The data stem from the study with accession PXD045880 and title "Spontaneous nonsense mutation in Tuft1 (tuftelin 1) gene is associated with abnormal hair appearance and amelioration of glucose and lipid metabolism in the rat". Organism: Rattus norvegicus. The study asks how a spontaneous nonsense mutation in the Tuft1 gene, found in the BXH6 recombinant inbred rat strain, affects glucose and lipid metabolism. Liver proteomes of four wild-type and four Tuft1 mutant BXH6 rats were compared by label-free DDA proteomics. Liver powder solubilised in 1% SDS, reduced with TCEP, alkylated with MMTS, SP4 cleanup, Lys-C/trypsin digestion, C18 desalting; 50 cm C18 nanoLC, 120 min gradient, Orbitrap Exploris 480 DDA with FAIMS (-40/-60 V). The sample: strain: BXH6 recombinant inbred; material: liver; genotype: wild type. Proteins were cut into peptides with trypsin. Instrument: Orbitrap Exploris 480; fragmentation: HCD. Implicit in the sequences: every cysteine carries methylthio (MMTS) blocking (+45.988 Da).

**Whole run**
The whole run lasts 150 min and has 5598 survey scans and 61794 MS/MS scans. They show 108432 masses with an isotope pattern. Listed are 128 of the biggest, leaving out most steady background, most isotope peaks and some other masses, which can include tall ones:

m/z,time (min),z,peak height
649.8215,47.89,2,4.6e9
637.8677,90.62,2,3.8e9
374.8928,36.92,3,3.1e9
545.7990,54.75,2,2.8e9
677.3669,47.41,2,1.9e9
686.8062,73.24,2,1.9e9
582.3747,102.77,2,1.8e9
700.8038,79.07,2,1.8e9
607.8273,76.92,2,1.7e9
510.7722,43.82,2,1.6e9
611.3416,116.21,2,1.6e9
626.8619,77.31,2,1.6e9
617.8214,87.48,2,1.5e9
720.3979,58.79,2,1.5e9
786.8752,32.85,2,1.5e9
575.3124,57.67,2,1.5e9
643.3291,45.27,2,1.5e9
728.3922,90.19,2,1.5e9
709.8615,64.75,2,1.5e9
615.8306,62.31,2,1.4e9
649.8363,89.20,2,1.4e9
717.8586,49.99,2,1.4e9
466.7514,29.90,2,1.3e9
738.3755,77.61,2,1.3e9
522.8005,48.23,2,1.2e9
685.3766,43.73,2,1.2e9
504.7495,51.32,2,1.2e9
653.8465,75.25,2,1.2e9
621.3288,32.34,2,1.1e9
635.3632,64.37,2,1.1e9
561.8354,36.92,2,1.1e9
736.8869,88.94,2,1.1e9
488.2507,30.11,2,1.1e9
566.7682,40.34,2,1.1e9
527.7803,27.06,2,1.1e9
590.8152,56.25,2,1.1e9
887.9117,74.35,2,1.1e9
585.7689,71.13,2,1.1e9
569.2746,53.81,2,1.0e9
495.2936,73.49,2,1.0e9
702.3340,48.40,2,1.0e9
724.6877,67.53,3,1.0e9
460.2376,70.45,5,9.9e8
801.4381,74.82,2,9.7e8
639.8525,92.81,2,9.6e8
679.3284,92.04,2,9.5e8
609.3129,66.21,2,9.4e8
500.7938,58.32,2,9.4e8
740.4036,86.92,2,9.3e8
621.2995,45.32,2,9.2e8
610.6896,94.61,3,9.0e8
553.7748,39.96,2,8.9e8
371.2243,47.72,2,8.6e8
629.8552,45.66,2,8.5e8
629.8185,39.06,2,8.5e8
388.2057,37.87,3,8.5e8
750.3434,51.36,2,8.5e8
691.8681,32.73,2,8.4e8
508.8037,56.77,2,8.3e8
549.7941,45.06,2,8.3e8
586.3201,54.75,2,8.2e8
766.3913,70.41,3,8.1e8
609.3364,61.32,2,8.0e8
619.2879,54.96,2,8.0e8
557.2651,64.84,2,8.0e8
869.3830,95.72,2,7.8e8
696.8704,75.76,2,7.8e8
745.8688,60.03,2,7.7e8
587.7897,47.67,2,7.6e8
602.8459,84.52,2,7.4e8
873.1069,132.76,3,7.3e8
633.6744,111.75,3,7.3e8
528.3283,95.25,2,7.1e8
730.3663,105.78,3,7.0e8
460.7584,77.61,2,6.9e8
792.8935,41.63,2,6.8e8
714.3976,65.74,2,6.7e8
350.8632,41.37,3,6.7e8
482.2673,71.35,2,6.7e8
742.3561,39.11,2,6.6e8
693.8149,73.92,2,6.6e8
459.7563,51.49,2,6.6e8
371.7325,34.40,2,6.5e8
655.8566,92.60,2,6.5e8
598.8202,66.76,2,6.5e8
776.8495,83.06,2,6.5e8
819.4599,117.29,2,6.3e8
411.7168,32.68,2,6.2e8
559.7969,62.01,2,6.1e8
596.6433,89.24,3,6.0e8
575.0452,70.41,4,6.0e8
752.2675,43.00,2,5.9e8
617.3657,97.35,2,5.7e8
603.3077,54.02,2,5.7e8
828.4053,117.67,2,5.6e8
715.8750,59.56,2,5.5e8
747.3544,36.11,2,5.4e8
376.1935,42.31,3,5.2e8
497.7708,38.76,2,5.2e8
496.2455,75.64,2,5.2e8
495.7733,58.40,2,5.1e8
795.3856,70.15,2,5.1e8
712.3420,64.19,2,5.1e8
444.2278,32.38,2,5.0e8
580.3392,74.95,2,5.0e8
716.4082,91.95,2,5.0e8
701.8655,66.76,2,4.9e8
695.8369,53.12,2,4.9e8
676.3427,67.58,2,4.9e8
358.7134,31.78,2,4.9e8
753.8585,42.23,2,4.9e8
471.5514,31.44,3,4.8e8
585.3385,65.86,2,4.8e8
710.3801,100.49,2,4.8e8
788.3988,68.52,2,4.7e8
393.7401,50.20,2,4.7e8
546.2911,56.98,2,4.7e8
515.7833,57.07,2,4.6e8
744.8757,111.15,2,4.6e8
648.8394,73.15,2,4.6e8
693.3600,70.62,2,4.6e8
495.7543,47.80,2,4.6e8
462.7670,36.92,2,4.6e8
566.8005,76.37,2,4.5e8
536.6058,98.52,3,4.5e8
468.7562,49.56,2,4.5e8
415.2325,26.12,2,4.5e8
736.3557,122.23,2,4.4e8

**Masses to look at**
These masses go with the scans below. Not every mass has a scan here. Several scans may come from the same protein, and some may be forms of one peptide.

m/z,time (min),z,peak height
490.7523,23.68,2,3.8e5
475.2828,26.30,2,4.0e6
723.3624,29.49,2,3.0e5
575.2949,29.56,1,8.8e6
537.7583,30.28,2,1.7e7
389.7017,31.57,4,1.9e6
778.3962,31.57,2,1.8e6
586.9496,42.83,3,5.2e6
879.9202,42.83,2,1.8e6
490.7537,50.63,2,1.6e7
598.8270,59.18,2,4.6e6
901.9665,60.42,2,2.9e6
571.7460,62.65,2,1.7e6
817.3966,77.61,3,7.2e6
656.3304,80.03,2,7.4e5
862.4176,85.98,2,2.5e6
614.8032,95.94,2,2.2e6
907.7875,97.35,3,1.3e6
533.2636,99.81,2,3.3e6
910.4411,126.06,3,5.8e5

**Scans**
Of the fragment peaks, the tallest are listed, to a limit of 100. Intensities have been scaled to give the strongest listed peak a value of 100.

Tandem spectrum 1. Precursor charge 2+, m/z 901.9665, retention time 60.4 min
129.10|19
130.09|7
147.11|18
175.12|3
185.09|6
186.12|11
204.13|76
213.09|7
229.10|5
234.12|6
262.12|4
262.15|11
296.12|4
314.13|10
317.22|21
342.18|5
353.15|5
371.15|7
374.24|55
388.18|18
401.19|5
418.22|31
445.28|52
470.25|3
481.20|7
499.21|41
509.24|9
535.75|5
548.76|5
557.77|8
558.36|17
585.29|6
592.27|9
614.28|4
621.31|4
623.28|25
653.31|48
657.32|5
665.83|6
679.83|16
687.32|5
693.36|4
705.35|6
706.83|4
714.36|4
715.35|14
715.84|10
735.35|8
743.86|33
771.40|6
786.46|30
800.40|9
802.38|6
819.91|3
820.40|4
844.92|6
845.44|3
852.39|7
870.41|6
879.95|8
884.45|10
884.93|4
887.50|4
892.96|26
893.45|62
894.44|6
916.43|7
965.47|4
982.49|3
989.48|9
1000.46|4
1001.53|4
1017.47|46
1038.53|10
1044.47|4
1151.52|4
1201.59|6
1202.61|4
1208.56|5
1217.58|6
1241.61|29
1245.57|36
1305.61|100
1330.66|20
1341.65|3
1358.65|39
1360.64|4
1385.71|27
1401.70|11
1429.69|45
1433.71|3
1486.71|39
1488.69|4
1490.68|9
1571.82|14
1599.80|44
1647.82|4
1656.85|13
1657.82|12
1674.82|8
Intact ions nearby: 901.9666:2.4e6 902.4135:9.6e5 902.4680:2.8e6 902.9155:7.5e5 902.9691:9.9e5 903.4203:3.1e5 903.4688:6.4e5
Annotation: 204.13 [y2], 893.45 [prec-NH3^2], 374.24 [y4], 445.28 [y5], 1017.47 [b9], 1429.69 [b13], 1599.80 [b15], 1486.71 [b14], 1358.65 [b12], 1245.57 [b11], 743.86 [b14^2], 418.22 [b3], 786.46 [y8], 1385.71 [y14], 892.96 [prec-H2O^2], 623.28 [b11^2], 317.22 [y3], 1330.66 [a12], 129.10 [y1-H2O], 147.11 [y1], 558.36 [y6], 679.83 [b12^2], 715.35 [b13^2], 1401.70 [a13], 186.12 [y2-H2O], 509.24 [b9^2], 989.48 [a9], 800.40 [b15^2], 735.35 [b14-NH3^2], 557.77 [b10^2], 916.43 [b8], 130.09 [y1-NH3], 234.12 [a2], 1217.58 [a11], 802.38 [b7], 548.76 [b10-H2O^2], 229.10 [int. PM], 401.19 [b3-NH3], 342.18 [int. PMI], 614.28 [b11-H2O^2], 706.83 [b13-NH3^2], 887.50 [y9], 820.40 [b16-NH3^2], 693.36 [y14^2], 262.12 [b2], 819.91 [b16-H2O^2], 470.25 [int. PMIAG]
First choice: NFRPGTENTPMIAGLGK
Match confidence: firm, 99%
Protein: Selenocysteine lyase (Scly, Q68FT9)
Apparently also in the isolation window: DPTGQPGGELM[Oxidation]LGGTDSR, 2+, precursor 902.41. Ions: 175.12 [y1], 213.09 [b2], 262.15 [y2], 314.13 [b3], 371.15 [b4], 499.21 [b5], 705.35 [y7], 852.39 [y8], 965.47 [y9], 1208.56 [y12], 1305.61 [y13], 1490.68 [y15]

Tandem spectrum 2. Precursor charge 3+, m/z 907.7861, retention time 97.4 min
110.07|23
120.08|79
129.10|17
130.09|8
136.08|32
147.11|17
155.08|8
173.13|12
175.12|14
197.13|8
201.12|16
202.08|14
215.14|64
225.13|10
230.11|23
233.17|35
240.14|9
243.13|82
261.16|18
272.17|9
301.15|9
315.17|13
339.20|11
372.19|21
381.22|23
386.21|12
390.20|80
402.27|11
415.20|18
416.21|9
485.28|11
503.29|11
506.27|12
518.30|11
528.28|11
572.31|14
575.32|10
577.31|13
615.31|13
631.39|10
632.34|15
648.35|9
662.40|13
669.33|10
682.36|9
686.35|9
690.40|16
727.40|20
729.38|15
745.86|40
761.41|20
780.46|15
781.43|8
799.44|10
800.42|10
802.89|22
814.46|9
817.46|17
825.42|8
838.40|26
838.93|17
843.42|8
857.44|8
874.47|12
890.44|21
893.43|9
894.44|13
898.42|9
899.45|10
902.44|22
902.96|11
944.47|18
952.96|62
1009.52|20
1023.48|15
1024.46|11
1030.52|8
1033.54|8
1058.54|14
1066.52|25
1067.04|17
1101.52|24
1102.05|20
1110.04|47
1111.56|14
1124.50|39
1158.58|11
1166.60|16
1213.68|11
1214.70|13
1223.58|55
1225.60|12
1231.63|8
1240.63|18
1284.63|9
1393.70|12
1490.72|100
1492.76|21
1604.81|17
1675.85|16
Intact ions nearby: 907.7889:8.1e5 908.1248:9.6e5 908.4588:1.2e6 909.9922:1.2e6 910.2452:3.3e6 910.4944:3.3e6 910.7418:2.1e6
Annotation: 1490.72 [y13], 243.13 [b2], 390.20 [b3], 120.08 [immonium F], 215.14 [a2], 952.96 [y17^2], 1223.58 [y10], 1110.04 [y20^2], 745.86 [y13^2], 1124.50 [y9], 233.17 [int. IF-CO], 838.40 [y15^2], 1066.52 [y19^2], 1101.52 [y20-NH3^2], 230.11 [int. TQ], 381.22 [y3], 110.07 [immonium H], 802.89 [y14^2], 902.44 [y16^2], 372.19 [b3-H2O], 1009.52 [y18^2], 261.16 [int. IF], 415.20 [int. TQAN], 817.46 [b7], 147.11 [y1], 129.10 [y1-H2O], 1166.60 [y21^2], 201.12 [int. IS], 632.34 [y5], 572.31 [b5-H2O], 202.08 [int. SN], 315.17 [int. ISN], 615.31 [y5-NH3], 874.47 [y7], 173.13 [int. IS-CO], 485.28 [b4-H2O], 503.29 [b4], 800.42 [b7-NH3], 225.13 [b2-H2O], 799.44 [b7-H2O], 416.21 [int. SNIT], 301.15 [int. TQA], 893.43 [y16-H2O^2], 686.35 [b6-H2O], 155.08 [int. PG], 1231.63 [b11], 857.44 [y7-NH3], 130.09 [y1-NH3]
First choice: EIFISNITQANPGIVTCLENHPHK
Match confidence: firm, 99%
Protein: Ubiquitin-like modifier activating enzyme 6 (Uba6, A0ABK0LTY5)

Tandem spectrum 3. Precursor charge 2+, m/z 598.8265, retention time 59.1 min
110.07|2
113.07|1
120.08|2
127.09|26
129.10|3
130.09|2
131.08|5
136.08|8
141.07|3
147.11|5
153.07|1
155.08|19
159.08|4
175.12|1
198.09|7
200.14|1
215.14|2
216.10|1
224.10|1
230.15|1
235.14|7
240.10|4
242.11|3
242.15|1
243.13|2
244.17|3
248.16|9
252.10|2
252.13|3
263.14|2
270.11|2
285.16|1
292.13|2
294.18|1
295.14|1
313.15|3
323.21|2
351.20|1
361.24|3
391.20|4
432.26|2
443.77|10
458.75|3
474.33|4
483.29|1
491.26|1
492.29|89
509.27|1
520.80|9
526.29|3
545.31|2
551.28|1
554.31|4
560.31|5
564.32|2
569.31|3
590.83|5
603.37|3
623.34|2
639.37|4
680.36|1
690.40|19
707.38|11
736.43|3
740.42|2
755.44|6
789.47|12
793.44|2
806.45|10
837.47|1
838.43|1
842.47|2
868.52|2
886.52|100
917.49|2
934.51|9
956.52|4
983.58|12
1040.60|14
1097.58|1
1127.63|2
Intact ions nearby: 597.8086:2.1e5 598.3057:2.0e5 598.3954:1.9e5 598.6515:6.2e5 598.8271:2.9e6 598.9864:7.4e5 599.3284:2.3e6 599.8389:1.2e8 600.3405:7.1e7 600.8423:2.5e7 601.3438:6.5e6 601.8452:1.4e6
Annotation: 707.38 [y6], 806.45 [y7], 934.51 [y8], 136.08 [immonium Y], 235.14 [a2], 560.31 [y5], 391.20 [b3], 458.75 [y8-H2O^2], 263.14 [b2], 432.26 [y4], 120.08 [immonium F], 917.49 [y8-NH3], 175.12 [y1], 1097.58 [y9]
First choice: VYQVFQSVAR
Match confidence: good, 90%
Protein: 2-methoxy-6-polyprenyl-1,4-benzoquinol methylase, mitochondrial (Coq5, Q4G064)

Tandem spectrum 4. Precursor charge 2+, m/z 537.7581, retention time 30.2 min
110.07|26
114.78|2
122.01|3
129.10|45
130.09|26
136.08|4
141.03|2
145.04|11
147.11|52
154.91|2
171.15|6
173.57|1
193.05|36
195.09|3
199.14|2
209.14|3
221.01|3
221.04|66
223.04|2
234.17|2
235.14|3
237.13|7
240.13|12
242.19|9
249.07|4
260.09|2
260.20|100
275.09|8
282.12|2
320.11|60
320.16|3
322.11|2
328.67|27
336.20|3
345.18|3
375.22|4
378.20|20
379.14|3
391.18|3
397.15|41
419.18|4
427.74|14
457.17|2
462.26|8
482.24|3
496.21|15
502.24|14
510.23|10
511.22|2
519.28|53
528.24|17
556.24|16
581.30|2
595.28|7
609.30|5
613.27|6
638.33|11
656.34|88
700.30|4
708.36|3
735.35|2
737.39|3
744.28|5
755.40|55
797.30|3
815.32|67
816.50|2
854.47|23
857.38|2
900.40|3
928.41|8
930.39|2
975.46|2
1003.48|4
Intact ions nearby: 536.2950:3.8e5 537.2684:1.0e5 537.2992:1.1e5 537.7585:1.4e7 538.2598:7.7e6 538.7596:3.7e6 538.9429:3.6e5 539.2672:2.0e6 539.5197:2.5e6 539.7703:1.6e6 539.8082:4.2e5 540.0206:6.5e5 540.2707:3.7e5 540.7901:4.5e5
Annotation: 260.20 [y2], 656.34 [y6], 815.32 [b8], 221.04 [b2], 320.11 [b3], 755.40 [y7], 519.28 [y5], 147.11 [y1], 129.10 [y1-H2O], 397.15 [int. HGSD], 193.05 [a2], 328.67 [y6^2], 130.09 [y1-NH3], 110.07 [immonium H], 854.47 [y8], 378.20 [y7^2], 528.24 [a5], 556.24 [b5], 427.74 [y8^2], 502.24 [y9^2], 638.33 [y6-H2O], 242.19 [y2-H2O], 462.26 [y4], 928.41 [b9], 237.13 [int. VH], 171.15 [int. VV-CO], 613.27 [b6], 1003.48 [y9], 375.22 [y3], 249.07 [int. CV], 700.30 [b7], 419.18 [b4], 195.09 [int. HG], 320.16 [y6-NH3^2], 737.39 [y7-H2O], 900.40 [a9], 391.18 [a4], 336.20 [int. VVH], 209.14 [int. VH-CO], 282.12 [int. HGS], 260.09 [int. GSD], 199.14 [int. VV]
First choice: ACVVHGSDLK
Match confidence: firm, 99%
Protein: Sodium/potassium-transporting ATPase subunit alpha-1 (Atp1a1, P06685) (or a close relative)

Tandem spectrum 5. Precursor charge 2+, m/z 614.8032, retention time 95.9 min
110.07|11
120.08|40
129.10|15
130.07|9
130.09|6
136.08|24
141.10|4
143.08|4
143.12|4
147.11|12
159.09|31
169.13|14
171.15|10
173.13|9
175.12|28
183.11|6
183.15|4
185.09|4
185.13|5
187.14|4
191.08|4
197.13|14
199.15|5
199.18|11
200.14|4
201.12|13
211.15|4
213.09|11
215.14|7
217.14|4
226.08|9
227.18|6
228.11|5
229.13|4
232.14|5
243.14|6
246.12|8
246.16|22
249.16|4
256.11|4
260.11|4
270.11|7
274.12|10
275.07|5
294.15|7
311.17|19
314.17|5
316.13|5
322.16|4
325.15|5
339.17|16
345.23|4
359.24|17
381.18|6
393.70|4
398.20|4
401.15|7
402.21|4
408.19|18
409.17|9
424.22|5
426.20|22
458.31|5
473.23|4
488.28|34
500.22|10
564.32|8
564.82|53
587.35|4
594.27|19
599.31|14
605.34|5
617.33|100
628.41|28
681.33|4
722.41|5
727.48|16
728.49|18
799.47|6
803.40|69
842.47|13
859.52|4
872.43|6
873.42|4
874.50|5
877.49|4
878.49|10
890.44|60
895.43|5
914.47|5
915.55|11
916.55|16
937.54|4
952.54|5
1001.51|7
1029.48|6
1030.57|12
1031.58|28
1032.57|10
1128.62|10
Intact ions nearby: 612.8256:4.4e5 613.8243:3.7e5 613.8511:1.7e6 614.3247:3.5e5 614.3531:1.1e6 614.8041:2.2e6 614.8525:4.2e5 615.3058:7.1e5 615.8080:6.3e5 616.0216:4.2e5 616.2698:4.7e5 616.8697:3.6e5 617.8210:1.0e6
Annotation: 617.33 [y5], 803.40 [y6], 890.44 [y7], 488.28 [y4], 159.09 [immonium W], 175.12 [y1], 426.20 [b4], 246.16 [y2], 594.27 [b5-H2O], 311.17 [a3], 408.19 [b4-H2O], 359.24 [y3], 339.17 [b3], 599.31 [y5-H2O], 201.12 [int. LS], 274.12 [int. SW], 409.17 [b4-NH3], 226.08 [b2], 173.13 [int. LS-CO], 246.12 [int. SW-CO], 215.14 [int. EI-CO], 243.14 [int. EI], 183.11 [int. LS-H2O], 872.43 [y7-H2O], 314.17 [int. EIA], 316.13 [int. WE], 185.13 [int. IA], 398.20 [a4], 402.21 [y6^2], 256.11 [int. SW-H2O], 393.70 [y6-NH3^2], 229.13 [y2-NH3]
First choice: [Gln->pyro-Glu]-QNLSWEEIAR
Match confidence: firm, 99%
Protein: 2-methoxy-6-polyprenyl-1,4-benzoquinol methylase, mitochondrial (Coq5, Q4G064)
Apparently also in the isolation window: VPDGMVGLIIGR, 2+, precursor 613.85. Ions: 197.13 [b2], 232.14 [y2], 345.23 [y3], 458.31 [y4], 500.22 [b5], 628.41 [y6], 727.48 [y7], 1030.57 [y10]

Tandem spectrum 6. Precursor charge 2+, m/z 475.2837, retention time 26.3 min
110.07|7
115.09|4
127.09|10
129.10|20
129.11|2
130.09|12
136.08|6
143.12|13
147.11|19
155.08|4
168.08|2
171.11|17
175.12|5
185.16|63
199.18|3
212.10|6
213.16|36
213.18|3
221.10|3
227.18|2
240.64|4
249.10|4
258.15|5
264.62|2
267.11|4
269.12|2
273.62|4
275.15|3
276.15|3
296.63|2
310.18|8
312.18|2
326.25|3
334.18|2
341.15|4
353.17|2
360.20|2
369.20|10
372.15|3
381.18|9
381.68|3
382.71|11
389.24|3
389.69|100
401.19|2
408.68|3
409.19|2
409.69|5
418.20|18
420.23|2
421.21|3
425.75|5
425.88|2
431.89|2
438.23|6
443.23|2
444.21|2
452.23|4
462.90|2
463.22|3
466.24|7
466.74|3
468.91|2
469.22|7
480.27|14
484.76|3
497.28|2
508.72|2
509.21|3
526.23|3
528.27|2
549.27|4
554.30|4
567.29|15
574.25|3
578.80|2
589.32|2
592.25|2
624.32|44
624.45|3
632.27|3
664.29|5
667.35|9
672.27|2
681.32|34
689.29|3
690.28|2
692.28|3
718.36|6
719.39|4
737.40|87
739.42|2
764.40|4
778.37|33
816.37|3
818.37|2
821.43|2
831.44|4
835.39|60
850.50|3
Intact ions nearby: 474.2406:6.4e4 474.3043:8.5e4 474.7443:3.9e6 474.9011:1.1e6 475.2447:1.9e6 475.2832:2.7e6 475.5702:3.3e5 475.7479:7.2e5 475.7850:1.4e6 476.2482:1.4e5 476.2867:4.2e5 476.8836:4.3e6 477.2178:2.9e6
Annotation: 737.40 [y7], 185.16 [a2], 624.32 [y6], 213.16 [b2], 480.27 [y4], 369.20 [y7^2], 110.07 [immonium H], 258.15 [int. LGS], 425.75 [y8^2], 175.12 [y1], 240.64 [y4^2], 719.39 [y7-H2O], 850.50 [y8], 275.15 [y5-H2O^2], 326.25 [b3], 312.18 [y2], 360.20 [y7-H2O^2], 129.11 [immonium R]
First choice: VILGSPAHR
Match confidence: good, 95%
Protein: Serine protease HTRA2, mitochondrial (Htra2, F7FLZ6)
Apparently also in the isolation window: EHTSHLEAELEK, 3+, precursor 474.90. Ions: 147.11 [y1], 267.11 [b2], 276.15 [y2], 389.24 [y3], 589.32 [y5], 592.25 [b5], 718.36 [y6], 831.44 [y7]

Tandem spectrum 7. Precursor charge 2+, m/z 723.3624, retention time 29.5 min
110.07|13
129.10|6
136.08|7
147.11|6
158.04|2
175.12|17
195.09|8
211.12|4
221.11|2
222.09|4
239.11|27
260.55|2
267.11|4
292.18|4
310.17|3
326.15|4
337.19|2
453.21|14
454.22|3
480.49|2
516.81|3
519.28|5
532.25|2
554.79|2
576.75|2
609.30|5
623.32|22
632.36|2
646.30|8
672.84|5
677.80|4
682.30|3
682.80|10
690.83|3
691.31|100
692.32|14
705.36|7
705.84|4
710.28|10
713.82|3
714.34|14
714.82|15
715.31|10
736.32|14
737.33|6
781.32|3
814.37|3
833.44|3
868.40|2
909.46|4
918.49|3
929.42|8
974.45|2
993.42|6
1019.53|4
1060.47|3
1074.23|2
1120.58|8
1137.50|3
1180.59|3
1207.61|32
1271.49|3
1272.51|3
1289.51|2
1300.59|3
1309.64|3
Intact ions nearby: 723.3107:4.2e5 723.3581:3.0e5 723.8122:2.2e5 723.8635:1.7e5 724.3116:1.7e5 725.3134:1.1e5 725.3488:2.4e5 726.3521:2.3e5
Annotation: 1207.61 [y12], 239.11 [b2], 175.12 [y1], 110.07 [immonium H], 1120.58 [y11], 672.84 [y13^2], 519.28 [y5], 909.46 [b9-H2O], 326.15 [b3], 211.12 [a2], 1019.53 [y10], 918.49 [y9], 814.37 [b8], 221.11 [b2-H2O], 632.36 [y6]
First choice: THSTTSQAIGVGMR
Match confidence: firm, 99%
Protein: Zinc phosphodiesterase ELAC protein 2 (Elac2, Q8CGS5)

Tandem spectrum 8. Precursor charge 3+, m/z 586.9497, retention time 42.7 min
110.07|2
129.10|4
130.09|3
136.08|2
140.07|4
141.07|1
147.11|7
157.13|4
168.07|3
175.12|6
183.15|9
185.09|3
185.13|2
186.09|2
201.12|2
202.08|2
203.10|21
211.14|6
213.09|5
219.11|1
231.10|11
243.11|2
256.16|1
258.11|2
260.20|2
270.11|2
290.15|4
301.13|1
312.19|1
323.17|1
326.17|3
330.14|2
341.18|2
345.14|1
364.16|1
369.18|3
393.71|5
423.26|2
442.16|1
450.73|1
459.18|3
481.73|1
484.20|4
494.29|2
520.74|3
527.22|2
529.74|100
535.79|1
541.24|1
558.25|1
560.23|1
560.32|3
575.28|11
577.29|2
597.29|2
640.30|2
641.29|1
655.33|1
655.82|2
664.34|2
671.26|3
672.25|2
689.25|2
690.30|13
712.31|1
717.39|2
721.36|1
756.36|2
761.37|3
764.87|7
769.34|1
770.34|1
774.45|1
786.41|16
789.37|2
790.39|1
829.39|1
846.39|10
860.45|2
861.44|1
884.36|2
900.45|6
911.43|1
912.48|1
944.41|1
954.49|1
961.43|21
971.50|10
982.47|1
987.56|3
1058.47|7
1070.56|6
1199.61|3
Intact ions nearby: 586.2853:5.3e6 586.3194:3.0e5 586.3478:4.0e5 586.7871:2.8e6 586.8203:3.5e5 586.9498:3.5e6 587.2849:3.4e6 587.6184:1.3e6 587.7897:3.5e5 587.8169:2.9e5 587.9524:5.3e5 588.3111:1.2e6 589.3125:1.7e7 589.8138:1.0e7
Annotation: 203.10 [a2], 786.41 [y6], 231.10 [b2], 971.50 [y8], 147.11 [y1], 764.87 [y13^2], 900.45 [y7], 1070.56 [y9], 393.71 [y6^2], 213.09 [b2-H2O], 129.10 [y1-H2O], 560.32 [y4], 459.18 [int. ESNQ], 1199.61 [y10], 130.09 [y1-NH3], 671.26 [b6-H2O], 330.14 [int. SNQ], 655.82 [y11-NH3^2], 756.36 [y13-NH3^2], 110.07 [immonium H], 527.22 [int. PEHY], 423.26 [y3], 260.20 [y2], 672.25 [b6-NH3], 664.34 [y11^2], 136.08 [immonium Y], 450.73 [y7^2], 364.16 [int. PEH], 655.33 [y11-H2O^2], 535.79 [y9^2], 721.36 [y12^2], 829.39 [y14^2], 560.23 [b5]
First choice: TESNQEVANPEHYIK
Match confidence: firm, 99%
Protein: Eukaryotic translation initiation factor 4E (Eif4e, P63074)

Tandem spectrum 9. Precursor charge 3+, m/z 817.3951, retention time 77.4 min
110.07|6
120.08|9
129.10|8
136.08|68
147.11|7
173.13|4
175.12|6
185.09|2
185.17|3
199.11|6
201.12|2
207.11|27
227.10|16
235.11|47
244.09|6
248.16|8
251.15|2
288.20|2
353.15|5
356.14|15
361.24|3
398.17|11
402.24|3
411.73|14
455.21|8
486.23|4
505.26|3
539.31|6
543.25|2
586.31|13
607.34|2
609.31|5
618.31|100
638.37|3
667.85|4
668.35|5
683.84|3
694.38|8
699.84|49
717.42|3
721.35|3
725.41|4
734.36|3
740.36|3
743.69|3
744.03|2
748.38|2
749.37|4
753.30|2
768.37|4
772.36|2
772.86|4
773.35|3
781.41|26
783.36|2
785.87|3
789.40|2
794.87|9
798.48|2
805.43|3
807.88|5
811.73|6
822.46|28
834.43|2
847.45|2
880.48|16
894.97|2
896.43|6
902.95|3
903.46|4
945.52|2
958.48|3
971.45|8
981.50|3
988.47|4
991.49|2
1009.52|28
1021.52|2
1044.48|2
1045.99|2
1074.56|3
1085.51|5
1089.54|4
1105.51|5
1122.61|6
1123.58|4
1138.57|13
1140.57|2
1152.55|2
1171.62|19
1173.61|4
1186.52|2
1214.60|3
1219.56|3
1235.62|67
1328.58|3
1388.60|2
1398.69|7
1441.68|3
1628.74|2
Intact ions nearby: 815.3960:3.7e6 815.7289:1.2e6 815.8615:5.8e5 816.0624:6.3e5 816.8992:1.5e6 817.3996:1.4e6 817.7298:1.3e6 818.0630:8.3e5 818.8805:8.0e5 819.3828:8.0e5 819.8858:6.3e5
Annotation: 822.46 [y7], 1009.52 [b9], 411.73 [y7^2], 120.08 [immonium F], 971.45 [y8], 539.31 [y4], 110.07 [immonium H], 1122.61 [b10], 811.73 [prec-NH3^3], 896.43 [b8], 175.12 [y1], 1085.51 [y9], 749.37 [y19^3], 725.41 [y6], 486.23 [y8^2], 903.46 [y15^2 isotope], 768.37 [y20^3], 505.26 [b9^2], 1328.58 [y11], 740.36 [b13^2], 805.43 [y7-NH3], 902.95 [y15^2], 402.24 [y3], 1441.68 [y12], 958.48 [y16-NH3^2], 721.35 [y12^2], 638.37 [y5], 991.49 [b9-H2O], 288.20 [y2], 543.25 [y9^2], 834.43 [y14^2], 1628.74 [b14]
First choice: FGPDTQHLILNENCPSVHNLR
Match confidence: firm, 99%
Protein: Zinc phosphodiesterase ELAC protein 2 (Elac2, Q8CGS5)
Apparently also in the isolation window: SFYPEEVSSM[Oxidation]VLTK, 2+, precursor 816.90. Ions: 147.11 [y1], 235.11 [b2], 248.16 [y2], 361.24 [y3], 398.17 [b3], 694.38 [y6], 781.41 [y7], 880.48 [y8], 1138.57 [y10], 1235.62 [y11], 1398.69 [y12]

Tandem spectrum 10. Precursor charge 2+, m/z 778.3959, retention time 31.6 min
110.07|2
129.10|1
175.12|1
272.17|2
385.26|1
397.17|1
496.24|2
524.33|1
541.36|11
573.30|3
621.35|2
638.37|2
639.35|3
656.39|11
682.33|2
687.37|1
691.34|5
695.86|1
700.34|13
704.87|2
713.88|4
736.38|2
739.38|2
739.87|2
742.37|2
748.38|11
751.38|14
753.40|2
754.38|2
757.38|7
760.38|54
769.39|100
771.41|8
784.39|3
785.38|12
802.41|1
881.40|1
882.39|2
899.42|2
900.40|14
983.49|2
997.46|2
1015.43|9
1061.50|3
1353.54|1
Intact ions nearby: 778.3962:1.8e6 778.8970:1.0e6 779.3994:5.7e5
Annotation: 769.39 [prec-H2O^2], 900.40 [b8], 785.38 [b7], 656.39 [y5], 541.36 [y4], 1015.43 [b9], 771.41 [y6], 757.38 [a7], 691.34 [b12^2], 713.88 [y12^2], 639.35 [y5-NH3], 573.30 [b5], 638.37 [y5-H2O], 754.38 [y6-NH3], 882.39 [b8-H2O], 272.17 [y2], 753.40 [y6-H2O], 704.87 [y12-H2O^2], 983.49 [y8], 682.33 [b12-H2O^2], 175.12 [y1], 524.33 [y4-NH3], 385.26 [y3]
First choice: ESSLRPDDDRIPR
Match confidence: firm, 99%
Protein: Eukaryotic translation initiation factor 3 subunit A (Eif3a, Q1JU68)

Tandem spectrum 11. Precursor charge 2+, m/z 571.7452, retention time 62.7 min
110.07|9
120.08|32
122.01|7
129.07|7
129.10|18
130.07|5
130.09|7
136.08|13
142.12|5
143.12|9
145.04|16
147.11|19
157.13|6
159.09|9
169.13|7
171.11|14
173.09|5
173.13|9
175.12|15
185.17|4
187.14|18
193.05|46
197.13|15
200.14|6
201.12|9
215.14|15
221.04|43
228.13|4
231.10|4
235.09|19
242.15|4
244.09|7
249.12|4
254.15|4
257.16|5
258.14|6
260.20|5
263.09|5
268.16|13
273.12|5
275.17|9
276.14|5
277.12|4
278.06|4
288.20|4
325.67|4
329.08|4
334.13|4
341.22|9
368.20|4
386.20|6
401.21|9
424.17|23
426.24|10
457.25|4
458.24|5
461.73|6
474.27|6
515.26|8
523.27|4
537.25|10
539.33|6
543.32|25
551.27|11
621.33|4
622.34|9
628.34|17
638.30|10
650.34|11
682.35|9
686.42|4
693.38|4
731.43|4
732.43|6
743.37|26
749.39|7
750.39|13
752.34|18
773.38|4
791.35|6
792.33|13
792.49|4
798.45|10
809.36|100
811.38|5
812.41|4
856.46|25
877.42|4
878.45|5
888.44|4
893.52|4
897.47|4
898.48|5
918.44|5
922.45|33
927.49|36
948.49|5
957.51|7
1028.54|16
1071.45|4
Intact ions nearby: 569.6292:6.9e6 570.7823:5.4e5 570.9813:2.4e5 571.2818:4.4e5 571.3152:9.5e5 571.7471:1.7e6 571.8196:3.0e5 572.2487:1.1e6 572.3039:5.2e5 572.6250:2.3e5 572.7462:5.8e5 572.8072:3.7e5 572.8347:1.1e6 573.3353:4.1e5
Annotation: 809.36 [y7], 193.05 [a2], 221.04 [b2], 922.45 [y8], 424.17 [y3], 147.11 [y1], 129.10 [y1-H2O], 752.34 [y6], 792.33 [y7-NH3], 537.25 [y4], 638.30 [y5], 275.17 [y2], 130.09 [y1-NH3], 461.73 [y8^2], 791.35 [y7-H2O], 386.20 [int. IGNT], 258.14 [y2-NH3], 273.12 [int. GNT], 257.16 [y2-H2O], 334.13 [b3], 1071.45 [y9]
First choice: ACIGNTLCQK
Match confidence: firm, 99%
Protein: Ubiquitin-like modifier activating enzyme 6 (Uba6, A0ABK0LTY5)

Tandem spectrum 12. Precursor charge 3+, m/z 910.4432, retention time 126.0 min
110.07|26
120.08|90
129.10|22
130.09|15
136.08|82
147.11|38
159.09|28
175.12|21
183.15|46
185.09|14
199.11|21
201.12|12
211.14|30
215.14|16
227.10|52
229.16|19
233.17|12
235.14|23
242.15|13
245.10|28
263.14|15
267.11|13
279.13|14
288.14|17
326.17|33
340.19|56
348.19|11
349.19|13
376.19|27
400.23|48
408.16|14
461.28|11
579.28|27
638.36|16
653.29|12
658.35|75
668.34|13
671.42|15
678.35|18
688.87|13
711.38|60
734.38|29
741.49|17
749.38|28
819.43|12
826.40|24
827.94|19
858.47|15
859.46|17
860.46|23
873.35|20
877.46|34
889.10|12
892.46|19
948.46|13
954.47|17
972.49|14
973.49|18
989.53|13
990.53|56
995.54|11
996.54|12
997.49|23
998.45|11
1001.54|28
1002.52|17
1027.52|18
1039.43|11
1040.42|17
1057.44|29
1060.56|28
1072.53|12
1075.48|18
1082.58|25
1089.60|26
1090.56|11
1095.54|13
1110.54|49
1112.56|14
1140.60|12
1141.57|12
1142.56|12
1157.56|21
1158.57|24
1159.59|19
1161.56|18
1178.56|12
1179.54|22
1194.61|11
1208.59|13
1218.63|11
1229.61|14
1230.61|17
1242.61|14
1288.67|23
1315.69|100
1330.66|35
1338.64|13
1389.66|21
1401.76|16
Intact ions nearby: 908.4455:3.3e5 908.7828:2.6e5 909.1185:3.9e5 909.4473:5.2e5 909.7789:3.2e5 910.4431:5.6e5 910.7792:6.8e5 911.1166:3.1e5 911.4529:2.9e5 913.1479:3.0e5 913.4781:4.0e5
Annotation: 1315.69 [y12], 136.08 [immonium Y], 658.35 [y12^2], 340.19 [int. PLE], 990.53 [y9], 147.11 [y1], 877.46 [y8], 326.17 [int. PEV], 1057.44 [b9-H2O], 749.38 [y7], 579.28 [y5], 1089.60 [y10], 235.14 [a2], 129.10 [y1-H2O], 873.35 [b7], 827.94 [y15^2], 973.49 [y9-NH3], 678.35 [y6], 130.09 [y1-NH3], 263.14 [b2], 349.19 [y3], 819.43 [y15-NH3^2], 889.10 [prec-CH4SO^3], 1218.63 [y11]
First choice: VYM[Oxidation]DYNATTPLEPEVIQAVTEAMK
Match confidence: firm, 99%
Protein: Selenocysteine lyase (Scly, Q68FT9)

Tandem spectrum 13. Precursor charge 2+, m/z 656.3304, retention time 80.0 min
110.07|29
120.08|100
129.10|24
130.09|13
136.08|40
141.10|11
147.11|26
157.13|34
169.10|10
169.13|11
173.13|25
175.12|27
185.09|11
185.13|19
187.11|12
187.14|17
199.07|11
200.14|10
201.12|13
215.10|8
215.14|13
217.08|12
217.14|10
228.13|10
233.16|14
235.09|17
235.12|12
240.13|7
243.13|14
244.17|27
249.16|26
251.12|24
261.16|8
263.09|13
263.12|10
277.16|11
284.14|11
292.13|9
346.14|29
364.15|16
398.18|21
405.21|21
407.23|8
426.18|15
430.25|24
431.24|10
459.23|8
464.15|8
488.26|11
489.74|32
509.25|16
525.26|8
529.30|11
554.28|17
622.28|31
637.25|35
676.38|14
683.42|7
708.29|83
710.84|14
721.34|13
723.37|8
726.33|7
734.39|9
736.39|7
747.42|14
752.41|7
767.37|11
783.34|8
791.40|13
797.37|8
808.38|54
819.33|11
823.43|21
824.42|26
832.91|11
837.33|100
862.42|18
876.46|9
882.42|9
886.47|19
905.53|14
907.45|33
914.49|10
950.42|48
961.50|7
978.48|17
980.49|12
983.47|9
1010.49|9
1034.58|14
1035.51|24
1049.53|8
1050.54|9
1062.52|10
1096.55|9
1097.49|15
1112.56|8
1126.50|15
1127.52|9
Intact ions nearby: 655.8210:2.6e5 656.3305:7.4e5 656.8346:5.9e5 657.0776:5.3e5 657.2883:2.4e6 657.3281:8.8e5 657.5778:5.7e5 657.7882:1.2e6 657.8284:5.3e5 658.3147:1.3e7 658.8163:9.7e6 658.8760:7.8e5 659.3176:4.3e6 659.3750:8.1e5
Annotation: 808.38 [y7], 136.08 [immonium Y], 907.45 [y8], 622.28 [y5], 175.12 [y1], 249.16 [a2], 1035.51 [y9], 405.21 [b3], 509.25 [y9-H2O^2], 721.34 [y6], 277.16 [b2]
First choice: LYQVSVGQCLR
Match confidence: firm, 99%
Protein: Polypeptide N-acetylgalactosaminyltransferase 11 (Galnt11, Q6P6V1)

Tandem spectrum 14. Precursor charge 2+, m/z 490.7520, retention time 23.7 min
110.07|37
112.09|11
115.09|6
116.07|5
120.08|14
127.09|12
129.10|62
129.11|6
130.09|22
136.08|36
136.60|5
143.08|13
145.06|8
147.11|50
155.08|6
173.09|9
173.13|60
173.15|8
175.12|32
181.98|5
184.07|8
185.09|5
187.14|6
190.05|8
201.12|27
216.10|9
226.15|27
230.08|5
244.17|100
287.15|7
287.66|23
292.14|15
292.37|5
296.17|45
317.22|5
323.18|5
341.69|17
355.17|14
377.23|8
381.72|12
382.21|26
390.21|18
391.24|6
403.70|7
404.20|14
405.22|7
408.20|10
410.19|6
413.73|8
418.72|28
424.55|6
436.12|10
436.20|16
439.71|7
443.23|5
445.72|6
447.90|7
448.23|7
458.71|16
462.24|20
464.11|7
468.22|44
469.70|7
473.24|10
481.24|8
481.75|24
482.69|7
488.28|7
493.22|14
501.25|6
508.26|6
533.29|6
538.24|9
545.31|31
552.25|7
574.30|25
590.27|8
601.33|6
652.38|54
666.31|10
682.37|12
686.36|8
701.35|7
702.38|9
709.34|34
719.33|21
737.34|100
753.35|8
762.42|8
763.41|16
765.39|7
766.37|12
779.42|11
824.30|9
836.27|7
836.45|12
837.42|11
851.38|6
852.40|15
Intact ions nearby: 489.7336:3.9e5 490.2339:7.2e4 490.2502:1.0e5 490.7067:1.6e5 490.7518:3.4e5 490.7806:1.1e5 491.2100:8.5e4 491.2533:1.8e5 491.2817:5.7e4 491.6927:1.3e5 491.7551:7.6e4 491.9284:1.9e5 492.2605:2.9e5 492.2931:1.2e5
Annotation: 244.17 [y2], 737.34 [b8], 129.10 [y1-H2O], 147.11 [y1], 110.07 [immonium H], 709.34 [a8], 545.31 [y5], 418.72 [y8^2], 226.15 [y2-H2O], 481.75 [prec-H2O^2], 130.09 [y1-NH3], 719.33 [b8-H2O], 462.24 [y9^2], 390.21 [y7^2], 341.69 [y6^2], 436.20 [b5], 292.14 [int. GPH], 120.08 [immonium F], 493.22 [b6], 836.45 [y8], 682.37 [y6], 779.42 [y7], 408.20 [a5], 590.27 [b7], 145.06 [b2], 184.07 [b3-H2O], 488.28 [y4], 391.24 [y3]
First choice: GSGPHGPFPK
Match confidence: firm, 99%
Protein: Polypeptide N-acetylgalactosaminyltransferase 11 (Galnt11, Q6P6V1)

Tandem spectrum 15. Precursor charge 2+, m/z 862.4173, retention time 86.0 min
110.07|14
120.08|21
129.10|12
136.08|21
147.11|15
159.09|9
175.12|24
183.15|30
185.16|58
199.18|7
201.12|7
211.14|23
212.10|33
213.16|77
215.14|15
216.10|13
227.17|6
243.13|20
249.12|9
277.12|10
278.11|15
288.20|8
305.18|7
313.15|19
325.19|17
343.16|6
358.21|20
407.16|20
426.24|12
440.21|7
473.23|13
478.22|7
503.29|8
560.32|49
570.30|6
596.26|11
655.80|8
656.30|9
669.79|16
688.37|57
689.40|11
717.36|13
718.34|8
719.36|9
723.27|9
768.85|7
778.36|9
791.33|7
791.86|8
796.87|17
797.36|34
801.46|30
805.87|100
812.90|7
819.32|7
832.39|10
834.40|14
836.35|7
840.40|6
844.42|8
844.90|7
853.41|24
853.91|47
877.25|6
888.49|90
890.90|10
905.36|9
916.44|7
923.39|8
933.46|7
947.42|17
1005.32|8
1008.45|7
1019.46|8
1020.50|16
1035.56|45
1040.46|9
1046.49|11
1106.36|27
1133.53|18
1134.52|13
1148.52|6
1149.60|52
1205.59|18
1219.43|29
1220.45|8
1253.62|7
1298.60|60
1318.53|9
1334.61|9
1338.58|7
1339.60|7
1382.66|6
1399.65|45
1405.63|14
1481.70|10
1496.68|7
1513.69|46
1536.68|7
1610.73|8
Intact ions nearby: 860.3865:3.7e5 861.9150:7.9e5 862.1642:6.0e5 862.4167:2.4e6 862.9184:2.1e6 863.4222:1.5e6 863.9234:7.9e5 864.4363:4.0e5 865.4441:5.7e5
Annotation: 805.87 [y14^2], 888.49 [y8], 1298.60 [y11], 688.37 [y6], 1149.60 [y10], 560.32 [y5], 853.91 [prec-NH3^2], 1513.69 [y13], 1399.65 [y12], 1035.56 [y9], 797.36 [y14-NH3^2], 212.10 [int. PN], 801.46 [y7], 183.15 [a2], 175.12 [y1], 853.41 [prec-H2O^2], 211.14 [b2], 120.08 [immonium F], 313.15 [int. PNT], 325.19 [b3], 796.87 [y14-H2O^2], 216.10 [int. NT], 426.24 [b4], 905.36 [b8-H2O], 288.20 [y2], 1610.73 [y14], 503.29 [y4], 819.32 [b7-NH3], 201.12 [int. SI], 836.35 [b7]
First choice: LPNTCNFSIQGSQLR
Match confidence: firm, 99%
Protein: Selenocysteine lyase (Scly, Q68FT9)

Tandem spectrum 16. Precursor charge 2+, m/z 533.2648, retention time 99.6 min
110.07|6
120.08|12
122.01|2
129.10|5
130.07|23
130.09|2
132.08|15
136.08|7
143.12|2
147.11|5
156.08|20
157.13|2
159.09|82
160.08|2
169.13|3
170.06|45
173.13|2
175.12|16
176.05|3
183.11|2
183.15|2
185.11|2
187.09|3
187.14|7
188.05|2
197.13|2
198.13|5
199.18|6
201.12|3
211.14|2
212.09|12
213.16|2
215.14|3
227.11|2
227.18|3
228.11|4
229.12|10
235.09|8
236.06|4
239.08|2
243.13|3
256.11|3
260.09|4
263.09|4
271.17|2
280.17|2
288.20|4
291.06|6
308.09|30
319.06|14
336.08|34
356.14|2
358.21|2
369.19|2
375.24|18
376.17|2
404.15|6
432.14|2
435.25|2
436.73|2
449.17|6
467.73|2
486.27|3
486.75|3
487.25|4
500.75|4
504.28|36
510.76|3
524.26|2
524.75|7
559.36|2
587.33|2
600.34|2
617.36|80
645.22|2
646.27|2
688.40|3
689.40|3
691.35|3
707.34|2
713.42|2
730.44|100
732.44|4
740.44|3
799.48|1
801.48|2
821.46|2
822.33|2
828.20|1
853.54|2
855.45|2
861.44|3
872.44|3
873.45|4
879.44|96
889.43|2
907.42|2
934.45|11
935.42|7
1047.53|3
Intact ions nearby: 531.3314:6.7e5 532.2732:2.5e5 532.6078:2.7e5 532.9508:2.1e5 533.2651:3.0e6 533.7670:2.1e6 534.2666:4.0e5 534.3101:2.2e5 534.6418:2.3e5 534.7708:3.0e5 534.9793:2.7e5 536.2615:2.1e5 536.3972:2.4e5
Annotation: 730.44 [y6], 879.44 [y7], 159.09 [immonium W], 617.36 [y5], 504.28 [y4], 336.08 [b2], 308.09 [a2], 375.24 [y3], 175.12 [y1], 235.09 [int. CI-CO], 524.75 [prec-NH3^2], 449.17 [b3], 199.18 [int. IL-CO], 263.09 [int. CI], 288.20 [y2], 487.25 [y4-NH3], 201.12 [int. SI], 215.14 [int. LE-CO], 227.18 [int. IL], 486.27 [y4-H2O], 243.13 [int. LE], 861.44 [y7-H2O], 713.42 [y6-NH3], 600.34 [y5-NH3], 358.21 [y3-NH3], 173.13 [int. SI-CO], 271.17 [y2-NH3], 524.26 [prec-H2O^2], 183.11 [int. SI-H2O], 376.17 [int. CIL]
First choice: WCILESIR
Match confidence: firm, 99%
Protein: Cytochrome P450, family 39, subfamily a, polypeptide 1 (Cyp39a1, D4AE09)

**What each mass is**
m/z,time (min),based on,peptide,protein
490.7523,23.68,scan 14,GSGPHGPFPK,Galnt11
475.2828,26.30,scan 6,VILGSPAHR,Htra2
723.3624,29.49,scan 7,THSTTSQAIGVGMR,Elac2
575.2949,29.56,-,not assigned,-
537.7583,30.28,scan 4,ACVVHGSDLK,Atp1a1 (or a close relative)
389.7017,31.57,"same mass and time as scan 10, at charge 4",ESSLRPDDDRIPR,Eif3a
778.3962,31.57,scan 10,ESSLRPDDDRIPR,Eif3a
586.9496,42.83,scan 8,TESNQEVANPEHYIK,Eif4e
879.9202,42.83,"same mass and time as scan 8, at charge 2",TESNQEVANPEHYIK,Eif4e
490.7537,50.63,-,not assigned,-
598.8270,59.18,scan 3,VYQVFQSVAR,Coq5
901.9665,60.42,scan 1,NFRPGTENTPMIAGLGK,Scly
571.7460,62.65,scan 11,ACIGNTLCQK,Uba6
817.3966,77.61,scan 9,FGPDTQHLILNENCPSVHNLR,Elac2
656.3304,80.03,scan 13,LYQVSVGQCLR,Galnt11
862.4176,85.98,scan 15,LPNTCNFSIQGSQLR,Scly
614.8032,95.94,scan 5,[Gln->pyro-Glu]-QNLSWEEIAR,Coq5
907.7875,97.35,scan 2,EIFISNITQANPGIVTCLENHPHK,Uba6
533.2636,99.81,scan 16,WCILESIR,Cyp39a1
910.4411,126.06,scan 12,VYM[Oxidation]DYNATTPLEPEVIQAVTEAMK,Scly

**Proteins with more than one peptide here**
- Scans 1, 12 and 15: 3 peptides of Selenocysteine lyase (Scly, Q68FT9). These scans cover residues 20-43, 279-295 and 342-356 of its 432 residues.
- Scans 2 and 11: 2 peptides of Ubiquitin-like modifier activating enzyme 6 (Uba6, A0ABK0LTY5). These scans cover residues 479-502 and 712-721 of its 1317 residues.
- Scans 3 and 5: 2 peptides of 2-methoxy-6-polyprenyl-1,4-benzoquinol methylase, mitochondrial (Coq5, Q4G064). These scans cover residues 68-77 and 144-153 of its 327 residues.
- Scans 7 and 9: 2 peptides of Zinc phosphodiesterase ELAC protein 2 (Elac2, Q8CGS5). These scans cover residues 360-380 and 700-713 of its 827 residues.
- Scans 13 and 14: 2 peptides of Polypeptide N-acetylgalactosaminyltransferase 11 (Galnt11, Q6P6V1). These scans cover residues 44-53 and 570-580 of its 608 residues.